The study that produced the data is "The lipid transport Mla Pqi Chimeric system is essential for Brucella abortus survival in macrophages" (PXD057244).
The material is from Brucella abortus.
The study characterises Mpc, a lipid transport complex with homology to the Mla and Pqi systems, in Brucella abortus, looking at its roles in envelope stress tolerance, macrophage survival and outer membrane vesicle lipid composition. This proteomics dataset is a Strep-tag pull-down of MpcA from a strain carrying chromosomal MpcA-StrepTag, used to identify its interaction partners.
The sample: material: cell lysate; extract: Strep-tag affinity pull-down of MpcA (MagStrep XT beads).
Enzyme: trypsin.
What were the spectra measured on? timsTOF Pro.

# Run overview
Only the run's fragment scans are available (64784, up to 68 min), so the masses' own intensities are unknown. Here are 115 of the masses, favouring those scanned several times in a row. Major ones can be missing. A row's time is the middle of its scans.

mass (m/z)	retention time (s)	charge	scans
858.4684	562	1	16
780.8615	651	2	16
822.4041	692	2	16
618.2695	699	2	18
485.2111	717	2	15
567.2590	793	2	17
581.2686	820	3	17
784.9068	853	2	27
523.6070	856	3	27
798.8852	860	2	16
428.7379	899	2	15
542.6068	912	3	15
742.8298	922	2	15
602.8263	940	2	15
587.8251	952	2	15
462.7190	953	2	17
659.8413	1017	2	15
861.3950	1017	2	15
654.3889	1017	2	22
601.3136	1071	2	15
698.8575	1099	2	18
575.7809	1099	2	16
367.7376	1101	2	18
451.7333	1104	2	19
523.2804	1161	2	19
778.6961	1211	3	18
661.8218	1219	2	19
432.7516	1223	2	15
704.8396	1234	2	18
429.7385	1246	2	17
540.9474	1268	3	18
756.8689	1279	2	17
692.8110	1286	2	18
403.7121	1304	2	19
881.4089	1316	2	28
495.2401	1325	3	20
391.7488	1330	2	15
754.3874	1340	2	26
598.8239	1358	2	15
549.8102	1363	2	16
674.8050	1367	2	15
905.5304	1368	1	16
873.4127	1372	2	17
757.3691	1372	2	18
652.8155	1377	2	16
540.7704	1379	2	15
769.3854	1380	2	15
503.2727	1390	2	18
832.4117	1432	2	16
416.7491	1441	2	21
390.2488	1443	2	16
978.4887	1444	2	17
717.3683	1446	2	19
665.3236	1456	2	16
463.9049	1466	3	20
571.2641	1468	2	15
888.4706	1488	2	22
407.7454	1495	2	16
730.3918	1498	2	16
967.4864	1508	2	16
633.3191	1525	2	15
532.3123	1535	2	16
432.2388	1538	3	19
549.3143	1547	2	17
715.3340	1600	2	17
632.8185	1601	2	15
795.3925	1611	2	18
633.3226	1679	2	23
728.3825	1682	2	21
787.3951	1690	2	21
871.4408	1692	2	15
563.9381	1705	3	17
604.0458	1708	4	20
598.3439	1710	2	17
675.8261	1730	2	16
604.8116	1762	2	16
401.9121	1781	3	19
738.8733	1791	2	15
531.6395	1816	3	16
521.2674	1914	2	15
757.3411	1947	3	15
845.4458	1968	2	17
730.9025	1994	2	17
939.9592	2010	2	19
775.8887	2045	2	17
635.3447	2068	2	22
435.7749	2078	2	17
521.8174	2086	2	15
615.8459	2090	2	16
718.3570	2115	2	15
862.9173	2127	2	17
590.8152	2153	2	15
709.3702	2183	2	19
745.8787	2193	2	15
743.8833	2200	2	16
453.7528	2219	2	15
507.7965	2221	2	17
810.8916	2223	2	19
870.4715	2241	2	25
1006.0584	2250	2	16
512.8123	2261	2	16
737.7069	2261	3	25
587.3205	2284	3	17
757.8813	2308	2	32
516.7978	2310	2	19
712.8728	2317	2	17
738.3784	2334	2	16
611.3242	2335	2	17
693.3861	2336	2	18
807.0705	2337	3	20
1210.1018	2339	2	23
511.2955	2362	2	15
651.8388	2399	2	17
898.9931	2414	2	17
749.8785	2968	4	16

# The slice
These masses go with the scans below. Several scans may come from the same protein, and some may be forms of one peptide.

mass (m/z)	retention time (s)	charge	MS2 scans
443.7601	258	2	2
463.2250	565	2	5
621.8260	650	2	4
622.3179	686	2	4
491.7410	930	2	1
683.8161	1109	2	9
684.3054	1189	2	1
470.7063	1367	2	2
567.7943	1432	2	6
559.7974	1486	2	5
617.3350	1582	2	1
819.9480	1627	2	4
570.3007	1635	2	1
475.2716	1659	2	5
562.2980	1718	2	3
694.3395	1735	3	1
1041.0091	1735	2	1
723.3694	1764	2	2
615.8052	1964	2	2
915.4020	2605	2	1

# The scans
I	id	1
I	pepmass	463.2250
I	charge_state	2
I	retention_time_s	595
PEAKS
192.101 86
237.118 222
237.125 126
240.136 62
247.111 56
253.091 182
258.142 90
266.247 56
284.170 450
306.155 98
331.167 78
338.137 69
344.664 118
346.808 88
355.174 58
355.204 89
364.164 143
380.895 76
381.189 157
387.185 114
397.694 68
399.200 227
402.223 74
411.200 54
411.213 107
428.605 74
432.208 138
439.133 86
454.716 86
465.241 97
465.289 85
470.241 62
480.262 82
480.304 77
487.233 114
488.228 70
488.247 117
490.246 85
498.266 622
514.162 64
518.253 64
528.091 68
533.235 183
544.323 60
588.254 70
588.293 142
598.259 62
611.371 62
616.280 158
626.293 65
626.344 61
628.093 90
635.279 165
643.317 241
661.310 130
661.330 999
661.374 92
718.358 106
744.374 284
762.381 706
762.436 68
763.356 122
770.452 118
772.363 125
Call: YTYVDHK - very high
Protein: Succinate dehydrogenase flavoprotein subunit (sdhA, Q57AZ4)
Assigned peaks: 237.125 (a2), 247.111 (b2-H2O), 253.091 (internal-DH), 284.170 (y2), 331.167 (y5^2+), 381.189 (y3-H2O), 399.200 (y3), 454.716 (parent-NH3^2+), 480.262 (y4-H2O), 498.266 (y4), 643.317 (y5-H2O), 661.330 (y5), 744.374 (y6-H2O), 762.381 (y6)

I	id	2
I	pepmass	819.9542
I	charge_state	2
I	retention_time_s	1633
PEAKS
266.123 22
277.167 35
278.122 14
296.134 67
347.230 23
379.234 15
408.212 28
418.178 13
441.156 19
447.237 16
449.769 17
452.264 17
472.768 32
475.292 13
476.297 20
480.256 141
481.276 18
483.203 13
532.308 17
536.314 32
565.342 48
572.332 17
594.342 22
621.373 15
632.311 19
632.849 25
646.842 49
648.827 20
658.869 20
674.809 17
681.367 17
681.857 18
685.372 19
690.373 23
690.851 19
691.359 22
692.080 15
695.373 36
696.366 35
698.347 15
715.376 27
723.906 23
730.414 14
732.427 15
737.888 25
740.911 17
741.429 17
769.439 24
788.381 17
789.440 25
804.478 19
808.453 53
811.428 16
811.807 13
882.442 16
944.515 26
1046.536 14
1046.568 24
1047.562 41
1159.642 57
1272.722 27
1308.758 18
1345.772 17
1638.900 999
Call: TGHAILHTLYGQSLK - very high
Protein: Succinate dehydrogenase flavoprotein subunit (sdhA, Q57AZ4)
Assigned peaks: 266.123 (internal-GHA), 278.122 (b3-H2O), 296.134 (b3), 347.230 (y3), 452.264 (a5), 472.768 (b9^2+), 475.292 (y4), 480.256 (b5), 532.308 (y5), 646.842 (b12^2+), 681.857 (b13-NH3^2+), 695.373 (y6), 737.888 (b14-H2O^2+), 740.911 (y13^2+), 769.439 (y14^2+), 808.453 (y7), 811.428 (parent-NH3^2+), 944.515 (b9), 1046.568 (y9), 1159.642 (y10), 1272.722 (y11), 1638.900 (parent)

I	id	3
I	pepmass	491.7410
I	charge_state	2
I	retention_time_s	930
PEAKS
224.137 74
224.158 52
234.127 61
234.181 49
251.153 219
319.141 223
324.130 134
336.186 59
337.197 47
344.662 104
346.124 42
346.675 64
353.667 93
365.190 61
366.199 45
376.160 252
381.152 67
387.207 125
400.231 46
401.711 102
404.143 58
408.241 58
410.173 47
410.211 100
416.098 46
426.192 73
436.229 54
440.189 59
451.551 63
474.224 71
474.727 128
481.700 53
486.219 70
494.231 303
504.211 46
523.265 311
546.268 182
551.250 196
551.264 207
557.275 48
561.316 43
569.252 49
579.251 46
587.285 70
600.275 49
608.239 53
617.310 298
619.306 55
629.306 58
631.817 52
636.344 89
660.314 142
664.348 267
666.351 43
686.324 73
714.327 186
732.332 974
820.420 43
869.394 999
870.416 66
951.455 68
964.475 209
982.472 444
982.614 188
Call: unknown

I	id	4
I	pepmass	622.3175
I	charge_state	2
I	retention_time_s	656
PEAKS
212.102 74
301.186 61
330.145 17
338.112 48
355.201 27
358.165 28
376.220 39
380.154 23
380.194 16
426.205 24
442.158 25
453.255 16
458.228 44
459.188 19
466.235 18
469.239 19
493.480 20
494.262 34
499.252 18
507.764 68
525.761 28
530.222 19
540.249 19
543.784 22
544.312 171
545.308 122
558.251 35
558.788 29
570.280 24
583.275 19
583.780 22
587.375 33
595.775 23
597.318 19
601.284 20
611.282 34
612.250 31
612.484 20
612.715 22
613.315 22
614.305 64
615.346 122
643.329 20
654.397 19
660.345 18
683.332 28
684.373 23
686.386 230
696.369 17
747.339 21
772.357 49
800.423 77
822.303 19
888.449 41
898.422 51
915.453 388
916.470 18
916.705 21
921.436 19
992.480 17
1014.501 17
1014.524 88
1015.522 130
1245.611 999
Call: ASAVN(deam)NAAPAAASK - high; or ASAVNN(deam)AAPAAASK - very low
These differ only in where the modification sits.
Protein: Succinate dehydrogenase flavoprotein subunit (sdhA, Q57AZ4)
Assigned peaks, taking the likeliest candidate: 212.102 (b3-H2O), 376.220 (y4), 426.205 (b5-H2O), 458.228 (y10^2+), 499.252 (y11-NH3^2+), 507.764 (y11^2+), 540.249 (b6-H2O), 544.312 (y6), 558.251 (b6), 611.282 (b7-H2O), 613.315 (parent-H2O^2+), 615.346 (y7), 686.386 (y8), 800.423 (y9), 898.422 (y10-NH3), 915.453 (y10), 921.436 (b11-H2O), 992.480 (b12-H2O), 1014.524 (y11)

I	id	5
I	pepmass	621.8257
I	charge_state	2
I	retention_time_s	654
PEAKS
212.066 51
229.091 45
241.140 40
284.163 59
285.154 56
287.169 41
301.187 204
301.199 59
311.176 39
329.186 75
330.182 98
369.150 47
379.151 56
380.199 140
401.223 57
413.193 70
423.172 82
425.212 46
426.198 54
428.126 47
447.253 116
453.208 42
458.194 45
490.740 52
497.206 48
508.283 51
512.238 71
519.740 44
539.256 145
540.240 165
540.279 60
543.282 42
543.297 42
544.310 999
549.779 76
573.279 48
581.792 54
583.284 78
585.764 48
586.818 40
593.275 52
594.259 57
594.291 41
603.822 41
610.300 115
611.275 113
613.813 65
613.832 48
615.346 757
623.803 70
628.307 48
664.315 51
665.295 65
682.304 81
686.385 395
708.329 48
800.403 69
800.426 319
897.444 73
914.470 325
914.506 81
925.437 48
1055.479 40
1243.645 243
Against scan 4, the neutral mass is about 0.98 Da lighter. The peaks in common include scan 4's y6, y7, y8 and y9. Shifted by that mass: that scan's y10 to 914.470.
Call: ASAVNNAAPAAASK - high
Protein: Succinate dehydrogenase flavoprotein subunit (sdhA, Q57AZ4)
Assigned peaks: 285.154 (internal-AVN), 287.169 (y3-H2O), 301.187 (a4), 329.186 (b4), 425.212 (b5-H2O), 426.198 (b5-NH3), 447.253 (y5), 539.256 (b6-H2O), 540.240 (b6-NH3), 544.310 (y6), 610.300 (b7-H2O), 611.275 (b7-NH3), 615.346 (y7), 628.307 (b7), 686.385 (y8), 800.426 (y9), 897.444 (y10-NH3), 914.470 (y10)

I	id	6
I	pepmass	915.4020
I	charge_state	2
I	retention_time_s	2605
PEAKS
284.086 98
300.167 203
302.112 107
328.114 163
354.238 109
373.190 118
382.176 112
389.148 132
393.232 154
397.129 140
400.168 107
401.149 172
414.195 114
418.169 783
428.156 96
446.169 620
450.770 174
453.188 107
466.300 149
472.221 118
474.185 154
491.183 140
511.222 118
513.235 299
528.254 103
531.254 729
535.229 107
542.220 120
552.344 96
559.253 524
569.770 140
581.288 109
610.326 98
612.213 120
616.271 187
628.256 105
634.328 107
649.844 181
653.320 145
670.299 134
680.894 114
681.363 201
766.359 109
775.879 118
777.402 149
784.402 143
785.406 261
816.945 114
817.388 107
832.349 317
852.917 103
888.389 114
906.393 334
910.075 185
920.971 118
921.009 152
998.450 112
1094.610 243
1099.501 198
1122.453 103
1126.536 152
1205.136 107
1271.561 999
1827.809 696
Call: GSDWLGDTDAMEYLTR - high
Protein: Succinate dehydrogenase flavoprotein subunit (sdhA, Q57AZ4)
Assigned peaks: 389.148 (internal-SDW), 428.156 (b4-H2O), 446.169 (b4), 472.221 (internal-DWLG), 531.254 (a5), 559.253 (b5), 616.271 (b6), 681.363 (y5), 832.349 (b8), 906.393 (parent-H2O^2+), 998.450 (y8), 1099.501 (y9), 1271.561 (y11)

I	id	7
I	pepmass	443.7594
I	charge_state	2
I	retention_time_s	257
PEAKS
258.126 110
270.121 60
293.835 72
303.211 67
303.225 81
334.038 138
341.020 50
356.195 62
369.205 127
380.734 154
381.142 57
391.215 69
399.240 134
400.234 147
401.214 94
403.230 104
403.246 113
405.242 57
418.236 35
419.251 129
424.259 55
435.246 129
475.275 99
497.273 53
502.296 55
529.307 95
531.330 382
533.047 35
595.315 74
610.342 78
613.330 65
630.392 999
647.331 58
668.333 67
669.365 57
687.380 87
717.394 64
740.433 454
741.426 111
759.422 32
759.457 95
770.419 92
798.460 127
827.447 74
Call: AGQVIDRK - high
Protein: Succinate dehydrogenase flavoprotein subunit (sdhA, Q57AZ4)
Assigned peaks: 303.211 (y2), 356.195 (b4), 399.240 (y7-H2O^2+), 400.234 (y3-H2O), 401.214 (y3-NH3), 418.236 (y3), 435.246 (parent-NH3^2+), 531.330 (y4), 630.392 (y5), 740.433 (y6-H2O), 741.426 (y6-NH3), 798.460 (y7-NH3)

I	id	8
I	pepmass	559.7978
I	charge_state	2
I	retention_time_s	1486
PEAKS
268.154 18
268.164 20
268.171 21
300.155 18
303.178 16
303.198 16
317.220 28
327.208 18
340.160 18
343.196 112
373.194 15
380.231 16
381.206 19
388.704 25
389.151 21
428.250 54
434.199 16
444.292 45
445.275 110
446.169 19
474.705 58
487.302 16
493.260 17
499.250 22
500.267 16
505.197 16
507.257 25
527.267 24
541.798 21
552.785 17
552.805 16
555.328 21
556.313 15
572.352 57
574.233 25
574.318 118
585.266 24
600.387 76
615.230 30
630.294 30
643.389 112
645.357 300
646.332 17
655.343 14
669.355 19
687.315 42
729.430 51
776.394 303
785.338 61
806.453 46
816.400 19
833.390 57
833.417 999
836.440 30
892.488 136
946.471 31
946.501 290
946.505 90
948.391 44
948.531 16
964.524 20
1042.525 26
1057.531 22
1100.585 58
Call: ATLGMAEQGLK - very high
Protein: Succinate dehydrogenase flavoprotein subunit (sdhA, Q57AZ4)
Assigned peaks: 268.164 (b3-H2O), 317.220 (y3), 343.196 (b4), 388.704 (y7^2+), 389.151 (internal-GMAE), 428.250 (y4-NH3), 445.275 (y4), 527.267 (b6-H2O), 556.313 (y5-H2O), 574.318 (y5), 645.357 (y6), 776.394 (y7), 785.338 (b8-NH3), 816.400 (y8-NH3), 833.417 (y8), 946.501 (y9)

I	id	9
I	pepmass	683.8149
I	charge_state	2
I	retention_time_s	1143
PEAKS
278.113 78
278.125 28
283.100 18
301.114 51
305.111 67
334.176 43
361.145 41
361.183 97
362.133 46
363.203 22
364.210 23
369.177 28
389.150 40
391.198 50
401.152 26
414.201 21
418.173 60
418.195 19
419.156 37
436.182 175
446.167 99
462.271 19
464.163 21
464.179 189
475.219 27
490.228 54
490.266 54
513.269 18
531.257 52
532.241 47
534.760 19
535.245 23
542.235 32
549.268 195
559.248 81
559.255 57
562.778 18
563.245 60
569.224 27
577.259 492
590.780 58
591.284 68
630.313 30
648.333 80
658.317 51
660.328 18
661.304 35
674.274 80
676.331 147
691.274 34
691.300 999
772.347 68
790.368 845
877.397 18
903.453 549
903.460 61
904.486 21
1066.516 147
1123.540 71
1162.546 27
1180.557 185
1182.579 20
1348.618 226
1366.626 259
Call: GEGGYLVNSEGER - very high
Protein: Succinate dehydrogenase flavoprotein subunit (sdhA, Q57AZ4)
Assigned peaks: 278.113 (internal-GGY), 283.100 (b4-H2O), 301.114 (b4), 334.176 (internal-GYL), 361.183 (y3), 391.198 (internal-GGYL), 436.182 (a5), 446.167 (b5-H2O), 464.179 (b5), 490.228 (y4), 490.266 (internal-YLVN), 549.268 (a6), 559.248 (b6-H2O), 577.259 (b6), 590.780 (y11^2+), 591.284 (y11^2+ isotope), 648.333 (a7), 658.317 (b7-H2O), 674.274 (y6-NH3), 676.331 (b7), 691.300 (y6), 790.368 (b8), 877.397 (b9), 903.453 (y8), 1066.516 (y9), 1123.540 (y10), 1162.546 (y11-H2O), 1180.557 (y11), 1366.626 (parent)

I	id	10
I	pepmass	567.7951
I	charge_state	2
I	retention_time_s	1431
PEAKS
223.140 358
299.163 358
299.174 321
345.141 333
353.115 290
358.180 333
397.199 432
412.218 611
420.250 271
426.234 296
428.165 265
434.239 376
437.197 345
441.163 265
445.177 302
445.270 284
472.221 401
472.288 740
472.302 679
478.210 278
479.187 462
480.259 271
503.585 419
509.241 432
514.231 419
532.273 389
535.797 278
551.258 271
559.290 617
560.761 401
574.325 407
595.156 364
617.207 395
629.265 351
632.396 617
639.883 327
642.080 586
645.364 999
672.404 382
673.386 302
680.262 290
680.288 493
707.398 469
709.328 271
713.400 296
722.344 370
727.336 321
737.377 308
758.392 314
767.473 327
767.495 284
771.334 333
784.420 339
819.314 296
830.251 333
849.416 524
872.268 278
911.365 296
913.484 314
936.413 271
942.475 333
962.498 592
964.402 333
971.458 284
Compared with scan 8, this peptide measures about 15.99 Da heavier. Shared peaks include that scan's y4, y5 and y6. Shifted by that mass: that scan's y8 to 849.416, y9 to 962.498.
Call: ATLGM(ox)AEQGLK - very high
Protein: Succinate dehydrogenase flavoprotein subunit (sdhA, Q57AZ4)
Assigned peaks: 426.234 (b5-CH4SO), 445.270 (y4), 472.221 (b5-H2O), 532.273 (y10^2+), 535.797 (parent-CH4SO^2+), 559.290 (parent-NH3^2+), 574.325 (y5), 645.364 (y6), 849.416 (y8), 962.498 (y9), 971.458 (b10-NH3)

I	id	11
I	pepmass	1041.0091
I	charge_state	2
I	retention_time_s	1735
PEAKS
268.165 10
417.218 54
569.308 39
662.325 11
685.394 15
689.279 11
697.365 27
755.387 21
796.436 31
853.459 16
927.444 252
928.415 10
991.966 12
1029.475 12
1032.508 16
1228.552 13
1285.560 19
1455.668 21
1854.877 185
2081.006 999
Call: VQPGLMAVGEAGC(cam)ASVHGANR - high
Protein: Succinate dehydrogenase flavoprotein subunit (sdhA, Q57AZ4)
Assigned peaks: 268.165 (internal-PGL), 417.218 (y4), 569.308 (internal-PGLMAV), 697.365 (b7), 796.436 (b8), 853.459 (b9), 927.444 (y19^2+), 1228.552 (y12), 1285.560 (y13), 1455.668 (y15), 2081.006 (parent)

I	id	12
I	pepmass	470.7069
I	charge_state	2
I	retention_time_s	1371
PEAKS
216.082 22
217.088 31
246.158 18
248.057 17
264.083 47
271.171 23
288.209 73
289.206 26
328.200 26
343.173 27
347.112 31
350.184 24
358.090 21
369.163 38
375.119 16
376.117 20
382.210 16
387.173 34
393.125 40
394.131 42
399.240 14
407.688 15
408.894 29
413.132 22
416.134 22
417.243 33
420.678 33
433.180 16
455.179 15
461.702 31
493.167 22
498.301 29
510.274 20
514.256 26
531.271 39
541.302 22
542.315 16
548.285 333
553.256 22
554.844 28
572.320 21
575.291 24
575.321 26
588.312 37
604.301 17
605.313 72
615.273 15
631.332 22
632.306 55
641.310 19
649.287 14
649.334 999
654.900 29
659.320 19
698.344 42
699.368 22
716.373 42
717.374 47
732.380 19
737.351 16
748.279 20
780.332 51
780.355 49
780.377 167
Call: C(cam)MTMEIR - very high
Protein: Succinate dehydrogenase flavoprotein subunit (sdhA, Q57AZ4)
Assigned peaks: 264.083 (a2), 375.119 (b3-H2O), 393.125 (b3), 399.240 (y3-H2O), 417.243 (y3), 461.702 (parent-H2O^2+), 548.285 (y4), 631.332 (y5-H2O), 632.306 (y5-NH3), 649.334 (y5), 748.279 (b6-H2O), 780.377 (y6)

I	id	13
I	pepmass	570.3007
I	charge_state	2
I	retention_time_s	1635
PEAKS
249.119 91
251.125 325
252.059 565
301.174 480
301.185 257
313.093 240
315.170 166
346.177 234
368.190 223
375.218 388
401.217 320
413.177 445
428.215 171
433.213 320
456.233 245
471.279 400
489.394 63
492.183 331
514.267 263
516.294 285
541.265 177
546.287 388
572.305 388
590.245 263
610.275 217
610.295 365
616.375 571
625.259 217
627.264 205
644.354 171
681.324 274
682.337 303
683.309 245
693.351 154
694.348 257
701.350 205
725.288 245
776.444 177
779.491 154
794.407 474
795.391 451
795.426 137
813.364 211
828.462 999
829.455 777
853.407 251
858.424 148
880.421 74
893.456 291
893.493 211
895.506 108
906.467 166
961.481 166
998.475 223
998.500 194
Call: M(ox)VVLATGGYGR - high
Protein: Succinate dehydrogenase flavoprotein subunit (sdhA, Q57AZ4)
Assigned peaks: 346.177 (b3), 610.295 (y6), 681.324 (y7), 794.407 (y8), 893.493 (y9)

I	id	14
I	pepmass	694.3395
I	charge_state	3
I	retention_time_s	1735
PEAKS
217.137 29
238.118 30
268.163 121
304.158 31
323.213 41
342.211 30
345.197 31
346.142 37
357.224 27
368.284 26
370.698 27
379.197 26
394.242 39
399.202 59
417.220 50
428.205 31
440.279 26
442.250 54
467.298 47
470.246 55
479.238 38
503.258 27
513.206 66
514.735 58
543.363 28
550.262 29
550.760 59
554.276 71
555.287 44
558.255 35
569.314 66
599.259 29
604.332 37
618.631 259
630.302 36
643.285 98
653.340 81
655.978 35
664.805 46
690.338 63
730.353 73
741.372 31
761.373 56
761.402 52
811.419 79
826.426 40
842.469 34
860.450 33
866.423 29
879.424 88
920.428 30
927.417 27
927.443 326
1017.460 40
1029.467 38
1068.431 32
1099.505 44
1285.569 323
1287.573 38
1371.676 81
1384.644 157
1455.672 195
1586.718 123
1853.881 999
Same neutral mass as scan 11, in a different charge state and at about the same time. The peaks in common include scan 11's y4, y13, y15 and y19^2+.
Call: VQPGLMAVGEAGC(cam)ASVHGANR - very high
Protein: Succinate dehydrogenase flavoprotein subunit (sdhA, Q57AZ4)
Assigned peaks: 268.163 (internal-PGL), 370.698 (y7^2+), 417.220 (y4), 470.246 (internal-PGLMA), 514.735 (y10^2+), 550.262 (y11^2+), 554.276 (y5), 569.314 (internal-PGLMAV), 618.631 (y19^3+), 643.285 (y13^2+), 653.340 (y6), 811.419 (y8), 927.443 (y19^2+), 1099.505 (y11), 1285.569 (y13), 1384.644 (y14), 1455.672 (y15), 1586.718 (y16), 1853.881 (y19)

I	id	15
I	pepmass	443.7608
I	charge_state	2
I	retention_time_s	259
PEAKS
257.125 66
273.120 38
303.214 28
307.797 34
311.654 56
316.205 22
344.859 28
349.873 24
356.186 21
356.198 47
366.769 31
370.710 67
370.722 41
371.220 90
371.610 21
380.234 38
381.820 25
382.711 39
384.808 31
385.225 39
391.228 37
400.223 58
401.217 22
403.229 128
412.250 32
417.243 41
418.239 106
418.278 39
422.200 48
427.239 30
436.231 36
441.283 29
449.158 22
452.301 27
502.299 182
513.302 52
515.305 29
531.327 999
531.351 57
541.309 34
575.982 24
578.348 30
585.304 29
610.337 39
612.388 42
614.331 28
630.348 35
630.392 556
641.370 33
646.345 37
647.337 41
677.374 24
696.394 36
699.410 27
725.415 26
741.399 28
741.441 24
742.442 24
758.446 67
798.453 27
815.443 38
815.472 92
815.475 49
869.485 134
The same precursor as scan 7 and at about the same time. Recurring here: scan 7's b4, y2, y3, y4 and y5.
Call: AGQVIDRK - very high
Protein: Succinate dehydrogenase flavoprotein subunit (sdhA, Q57AZ4)
Assigned peaks: 257.125 (b3), 303.214 (y2), 356.198 (b4), 370.710 (b7^2+), 370.722 (y6-H2O^2+), 371.220 (y6-NH3^2+), 400.223 (y3-H2O), 401.217 (y3-NH3), 418.239 (y3), 531.327 (y4), 612.388 (y5-H2O), 630.392 (y5), 758.446 (y6), 798.453 (y7-NH3), 815.472 (y7)

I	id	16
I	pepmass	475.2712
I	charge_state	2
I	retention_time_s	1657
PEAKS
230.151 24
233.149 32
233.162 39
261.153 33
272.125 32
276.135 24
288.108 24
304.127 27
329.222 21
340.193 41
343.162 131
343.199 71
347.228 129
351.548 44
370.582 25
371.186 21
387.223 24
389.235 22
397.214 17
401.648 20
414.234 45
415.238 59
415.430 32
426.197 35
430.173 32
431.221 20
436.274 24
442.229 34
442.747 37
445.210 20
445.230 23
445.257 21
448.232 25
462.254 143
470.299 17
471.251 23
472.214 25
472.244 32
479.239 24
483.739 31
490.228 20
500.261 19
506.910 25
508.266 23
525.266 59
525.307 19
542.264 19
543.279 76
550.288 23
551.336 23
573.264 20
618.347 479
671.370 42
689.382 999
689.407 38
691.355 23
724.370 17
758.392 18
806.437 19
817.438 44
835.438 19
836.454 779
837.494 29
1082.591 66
Call: IFAGVDVTK - very high
Protein: Succinate dehydrogenase flavoprotein subunit (sdhA, Q57AZ4)
Assigned peaks: 230.151 (y2-H2O), 233.162 (a2), 272.125 (internal-GVD), 276.135 (internal-FAG), 329.222 (y3-H2O), 343.162 (internal-AGVD), 347.228 (y3), 445.230 (y4-NH3), 462.254 (y4), 618.347 (y6), 671.370 (y7-H2O), 689.382 (y7), 836.454 (y8)

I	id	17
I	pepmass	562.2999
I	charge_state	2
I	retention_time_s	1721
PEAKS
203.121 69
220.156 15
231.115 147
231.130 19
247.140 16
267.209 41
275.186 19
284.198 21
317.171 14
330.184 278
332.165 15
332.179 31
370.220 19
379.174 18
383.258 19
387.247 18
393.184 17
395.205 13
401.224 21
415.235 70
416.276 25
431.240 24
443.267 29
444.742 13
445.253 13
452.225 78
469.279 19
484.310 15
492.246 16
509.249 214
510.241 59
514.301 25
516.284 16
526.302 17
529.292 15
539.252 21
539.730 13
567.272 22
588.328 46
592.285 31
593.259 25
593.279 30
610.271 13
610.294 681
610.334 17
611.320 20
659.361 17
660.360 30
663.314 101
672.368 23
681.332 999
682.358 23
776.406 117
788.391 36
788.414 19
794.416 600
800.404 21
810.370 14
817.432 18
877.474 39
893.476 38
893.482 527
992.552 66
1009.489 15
Compared with scan 13, the neutral mass is about 16.00 Da lighter. Recurring here: scan 13's y6, y7, y8 and y9. Moved by the same mass: that scan's b3 to 330.184.
Call: MVVLATGGYGR - very high
Protein: Succinate dehydrogenase flavoprotein subunit (sdhA, Q57AZ4)
Assigned peaks: 203.121 (a2), 231.115 (b2), 284.198 (internal-VLA), 330.184 (b3), 332.165 (y7-H2O^2+), 395.205 (y3), 443.267 (b4), 452.225 (y4), 509.249 (y5), 514.301 (b5), 592.285 (y6-H2O), 593.259 (y6-NH3), 610.294 (y6), 663.314 (y7-H2O), 672.368 (b7), 681.332 (y7), 776.406 (y8-H2O), 794.416 (y8), 893.482 (y9), 992.552 (y10)

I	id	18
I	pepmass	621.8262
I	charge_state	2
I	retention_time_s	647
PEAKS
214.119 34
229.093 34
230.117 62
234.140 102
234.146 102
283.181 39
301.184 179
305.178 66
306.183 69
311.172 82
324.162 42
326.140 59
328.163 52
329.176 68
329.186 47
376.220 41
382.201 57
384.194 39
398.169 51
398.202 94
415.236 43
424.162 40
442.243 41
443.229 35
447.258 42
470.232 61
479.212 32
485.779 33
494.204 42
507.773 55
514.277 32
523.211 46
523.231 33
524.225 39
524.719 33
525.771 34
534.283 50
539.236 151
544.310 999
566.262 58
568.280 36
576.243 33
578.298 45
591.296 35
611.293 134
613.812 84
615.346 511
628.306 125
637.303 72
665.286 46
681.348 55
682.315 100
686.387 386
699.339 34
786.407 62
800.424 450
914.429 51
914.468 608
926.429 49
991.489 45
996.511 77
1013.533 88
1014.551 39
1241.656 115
Same precursor as scan 5 and at about the same time. Recurring here: that scan's b4, b7, y5, y6, y7, y8, y9 and y10.
Call: ASAVNNAAPAAASK - very high
Protein: Succinate dehydrogenase flavoprotein subunit (sdhA, Q57AZ4)
Assigned peaks: 214.119 (internal-VN), 229.093 (internal-NN), 230.117 (b3), 234.146 (y2), 305.178 (y3), 311.172 (b4-H2O), 328.163 (internal-VNN), 329.186 (b4), 376.220 (y4), 398.202 (internal-PAAAS), 443.229 (b5), 447.258 (y5), 534.283 (y12-NH3^2+), 544.310 (y6), 615.346 (y7), 628.306 (b7), 682.315 (b8-NH3), 686.387 (y8), 699.339 (b8), 800.424 (y9), 914.468 (y10), 991.489 (b12-H2O), 996.511 (y11-NH3), 1013.533 (y11)

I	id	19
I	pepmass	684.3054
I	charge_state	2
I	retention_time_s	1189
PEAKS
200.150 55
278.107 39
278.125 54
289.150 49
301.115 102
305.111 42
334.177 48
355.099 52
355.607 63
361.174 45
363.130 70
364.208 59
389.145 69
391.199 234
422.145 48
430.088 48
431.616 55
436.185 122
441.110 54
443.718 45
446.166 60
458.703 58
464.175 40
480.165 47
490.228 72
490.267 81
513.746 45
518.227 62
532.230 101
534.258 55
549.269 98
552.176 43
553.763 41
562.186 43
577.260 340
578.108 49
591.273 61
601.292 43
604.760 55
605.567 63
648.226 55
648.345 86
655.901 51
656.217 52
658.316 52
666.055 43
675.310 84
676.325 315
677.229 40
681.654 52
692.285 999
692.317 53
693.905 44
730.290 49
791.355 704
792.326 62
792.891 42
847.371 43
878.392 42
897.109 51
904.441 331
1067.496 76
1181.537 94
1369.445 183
Against scan 9, this peptide measures about 0.98 Da heavier. Shared peaks include scan 9's b4, b5, b6, b7 and y4. Shifted by that mass: that scan's b8 to 791.355, b9 to 878.392, y6 to 692.285, y8 to 904.441, y9 to 1067.496.
Call: GEGGYLVN(deam)SEGER - high
Protein: Succinate dehydrogenase flavoprotein subunit (sdhA, Q57AZ4)
Assigned peaks: 301.115 (b4), 334.177 (internal-GYL), 391.199 (internal-GGYL), 436.185 (a5), 443.718 (y8-H2O^2+), 446.166 (b5-H2O), 464.175 (b5), 490.228 (y4), 534.258 (y9^2+), 549.269 (a6), 553.763 (y10-H2O^2+), 577.260 (b6), 591.273 (y11^2+), 658.316 (b7-H2O), 675.310 (parent-H2O^2+), 676.325 (b7), 692.285 (y6), 791.355 (b8), 878.392 (b9), 904.441 (y8), 1067.496 (y9), 1181.537 (y11)

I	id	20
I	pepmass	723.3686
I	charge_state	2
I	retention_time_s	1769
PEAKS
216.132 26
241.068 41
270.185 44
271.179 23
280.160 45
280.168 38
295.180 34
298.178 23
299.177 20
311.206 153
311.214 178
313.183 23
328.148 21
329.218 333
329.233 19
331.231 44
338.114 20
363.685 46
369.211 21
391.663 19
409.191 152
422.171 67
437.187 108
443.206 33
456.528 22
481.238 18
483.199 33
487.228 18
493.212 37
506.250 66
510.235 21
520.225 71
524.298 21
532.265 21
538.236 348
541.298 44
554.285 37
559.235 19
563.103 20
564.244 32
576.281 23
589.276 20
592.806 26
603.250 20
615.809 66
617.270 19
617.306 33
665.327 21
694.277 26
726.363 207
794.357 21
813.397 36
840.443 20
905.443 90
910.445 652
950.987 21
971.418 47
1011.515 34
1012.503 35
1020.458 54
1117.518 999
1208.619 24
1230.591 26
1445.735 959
Call: SKIPDIDIAAC(cam)DK - very high
Protein: Succinate dehydrogenase flavoprotein subunit (sdhA, Q57AZ4)
Assigned peaks: 216.132 (b2), 311.206 (b3-H2O), 329.218 (b3), 422.171 (y3), 493.212 (y4), 541.298 (b5), 554.285 (internal-PDIDI), 564.244 (y5), 592.806 (b11^2+), 615.809 (y11^2+), 905.443 (y8), 1020.458 (y9), 1117.518 (y10), 1230.591 (y11), 1445.735 (parent)

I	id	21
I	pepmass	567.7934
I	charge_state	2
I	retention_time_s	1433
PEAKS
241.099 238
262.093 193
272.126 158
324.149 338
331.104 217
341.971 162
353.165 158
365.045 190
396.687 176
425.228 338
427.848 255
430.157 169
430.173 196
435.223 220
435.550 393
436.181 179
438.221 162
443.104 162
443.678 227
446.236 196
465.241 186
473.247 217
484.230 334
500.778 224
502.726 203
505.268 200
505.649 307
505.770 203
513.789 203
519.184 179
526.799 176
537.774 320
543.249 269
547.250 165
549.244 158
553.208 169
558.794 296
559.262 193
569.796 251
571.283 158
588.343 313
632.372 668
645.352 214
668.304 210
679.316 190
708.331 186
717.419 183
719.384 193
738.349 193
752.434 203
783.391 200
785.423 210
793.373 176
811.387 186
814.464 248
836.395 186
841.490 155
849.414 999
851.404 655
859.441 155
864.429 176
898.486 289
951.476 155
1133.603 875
Call: ATLGM(ox)AEQGLK - low
Protein: Succinate dehydrogenase flavoprotein subunit (sdhA, Q57AZ4), if the peptide is right
Assigned peaks: 473.247 (y9-NH3^2+), 543.249 (b6-H2O), 558.794 (parent-H2O^2+), 645.352 (y6), 849.414 (y8)

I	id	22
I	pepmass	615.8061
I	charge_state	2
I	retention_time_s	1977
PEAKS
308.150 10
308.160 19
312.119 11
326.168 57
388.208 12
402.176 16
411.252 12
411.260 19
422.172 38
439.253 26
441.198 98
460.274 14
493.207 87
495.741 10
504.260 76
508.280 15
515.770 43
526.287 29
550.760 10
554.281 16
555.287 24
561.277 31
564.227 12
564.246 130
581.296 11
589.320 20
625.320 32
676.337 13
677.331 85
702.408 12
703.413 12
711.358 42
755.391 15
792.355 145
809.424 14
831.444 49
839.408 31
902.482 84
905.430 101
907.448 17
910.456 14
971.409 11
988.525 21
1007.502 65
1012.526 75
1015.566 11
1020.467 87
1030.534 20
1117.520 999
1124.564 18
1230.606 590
Against scan 20, the neutral mass is about 215.12 Da lighter. The peaks in common include scan 20's y3, y4, y5, y8, y9 and y10. Moved by the same mass: scan 20's b5 to 326.168 (b3 here).
Call: IPDIDIAAC(cam)DK - very high
Protein: Succinate dehydrogenase flavoprotein subunit (sdhA, Q57AZ4)
Assigned peaks: 308.160 (b3-H2O), 326.168 (b3), 411.260 (a4), 422.172 (y3), 439.253 (b4), 441.198 (internal-PDID), 493.207 (y4), 526.287 (a5), 550.760 (y10-NH3^2+), 554.281 (b5), 564.246 (y5), 625.320 (internal-PDIDIA), 677.331 (y6), 792.355 (y7), 809.424 (b8), 905.430 (y8), 1020.467 (y9), 1117.520 (y10), 1230.606 (parent)

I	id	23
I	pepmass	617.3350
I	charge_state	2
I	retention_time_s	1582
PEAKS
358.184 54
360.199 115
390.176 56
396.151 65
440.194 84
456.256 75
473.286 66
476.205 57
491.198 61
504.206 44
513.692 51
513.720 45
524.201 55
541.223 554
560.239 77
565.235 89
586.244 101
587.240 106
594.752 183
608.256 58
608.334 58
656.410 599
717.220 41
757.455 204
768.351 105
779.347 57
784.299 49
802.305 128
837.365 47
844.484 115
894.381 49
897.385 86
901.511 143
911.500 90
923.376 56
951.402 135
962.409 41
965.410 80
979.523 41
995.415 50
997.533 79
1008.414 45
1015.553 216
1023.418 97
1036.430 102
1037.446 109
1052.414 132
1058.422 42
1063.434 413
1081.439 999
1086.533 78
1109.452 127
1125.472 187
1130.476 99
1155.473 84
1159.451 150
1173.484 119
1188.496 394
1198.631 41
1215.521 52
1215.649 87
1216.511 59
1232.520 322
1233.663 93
Call: FANGSTPTAVLR - high
Protein: Succinate dehydrogenase flavoprotein subunit (sdhA, Q57AZ4)
Assigned peaks: 390.176 (b4), 560.239 (b6-H2O), 608.334 (parent-H2O^2+), 656.410 (y6), 757.455 (y7), 844.484 (y8), 901.511 (y9), 997.533 (y10-H2O), 1015.553 (y10), 1233.663 (parent)

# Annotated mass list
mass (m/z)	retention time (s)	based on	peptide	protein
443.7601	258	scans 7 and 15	AGQVIDRK	sdhA
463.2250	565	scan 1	YTYVDHK	sdhA
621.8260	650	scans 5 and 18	ASAVNNAAPAAASK	sdhA
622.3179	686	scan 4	ASAVN(deam)NAAPAAASK (site uncertain)	sdhA
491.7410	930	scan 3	unassigned	-
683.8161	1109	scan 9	GEGGYLVNSEGER	sdhA
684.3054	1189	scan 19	GEGGYLVN(deam)SEGER	sdhA
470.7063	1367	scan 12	C(cam)MTMEIR	sdhA
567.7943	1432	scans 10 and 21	ATLGM(ox)AEQGLK	sdhA
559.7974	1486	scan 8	ATLGMAEQGLK	sdhA
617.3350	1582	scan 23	FANGSTPTAVLR	sdhA
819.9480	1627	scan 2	TGHAILHTLYGQSLK	sdhA
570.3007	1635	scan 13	M(ox)VVLATGGYGR	sdhA
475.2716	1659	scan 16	IFAGVDVTK	sdhA
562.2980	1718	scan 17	MVVLATGGYGR	sdhA
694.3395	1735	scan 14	VQPGLMAVGEAGC(cam)ASVHGANR	sdhA
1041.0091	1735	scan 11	VQPGLMAVGEAGC(cam)ASVHGANR	sdhA
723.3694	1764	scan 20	SKIPDIDIAAC(cam)DK	sdhA
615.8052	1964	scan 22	IPDIDIAAC(cam)DK	sdhA
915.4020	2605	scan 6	GSDWLGDTDAMEYLTR	sdhA

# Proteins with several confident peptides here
- Scans 1, 2, 4, 5, 6, 7, 8, 9, 10, 11, 12, 13, 14, 15, 16, 17, 18, 19, 20, 22 and 23: 14 peptides of Succinate dehydrogenase flavoprotein subunit (sdhA, Q57AZ4). These scans cover residues 2-22, 37-47, 90-105, 157-171, 212-222, 274-286, 307-313, 350-358, 393-413, 433-453 and 463-474 of its 613 residues. Scan 21 may belong here too.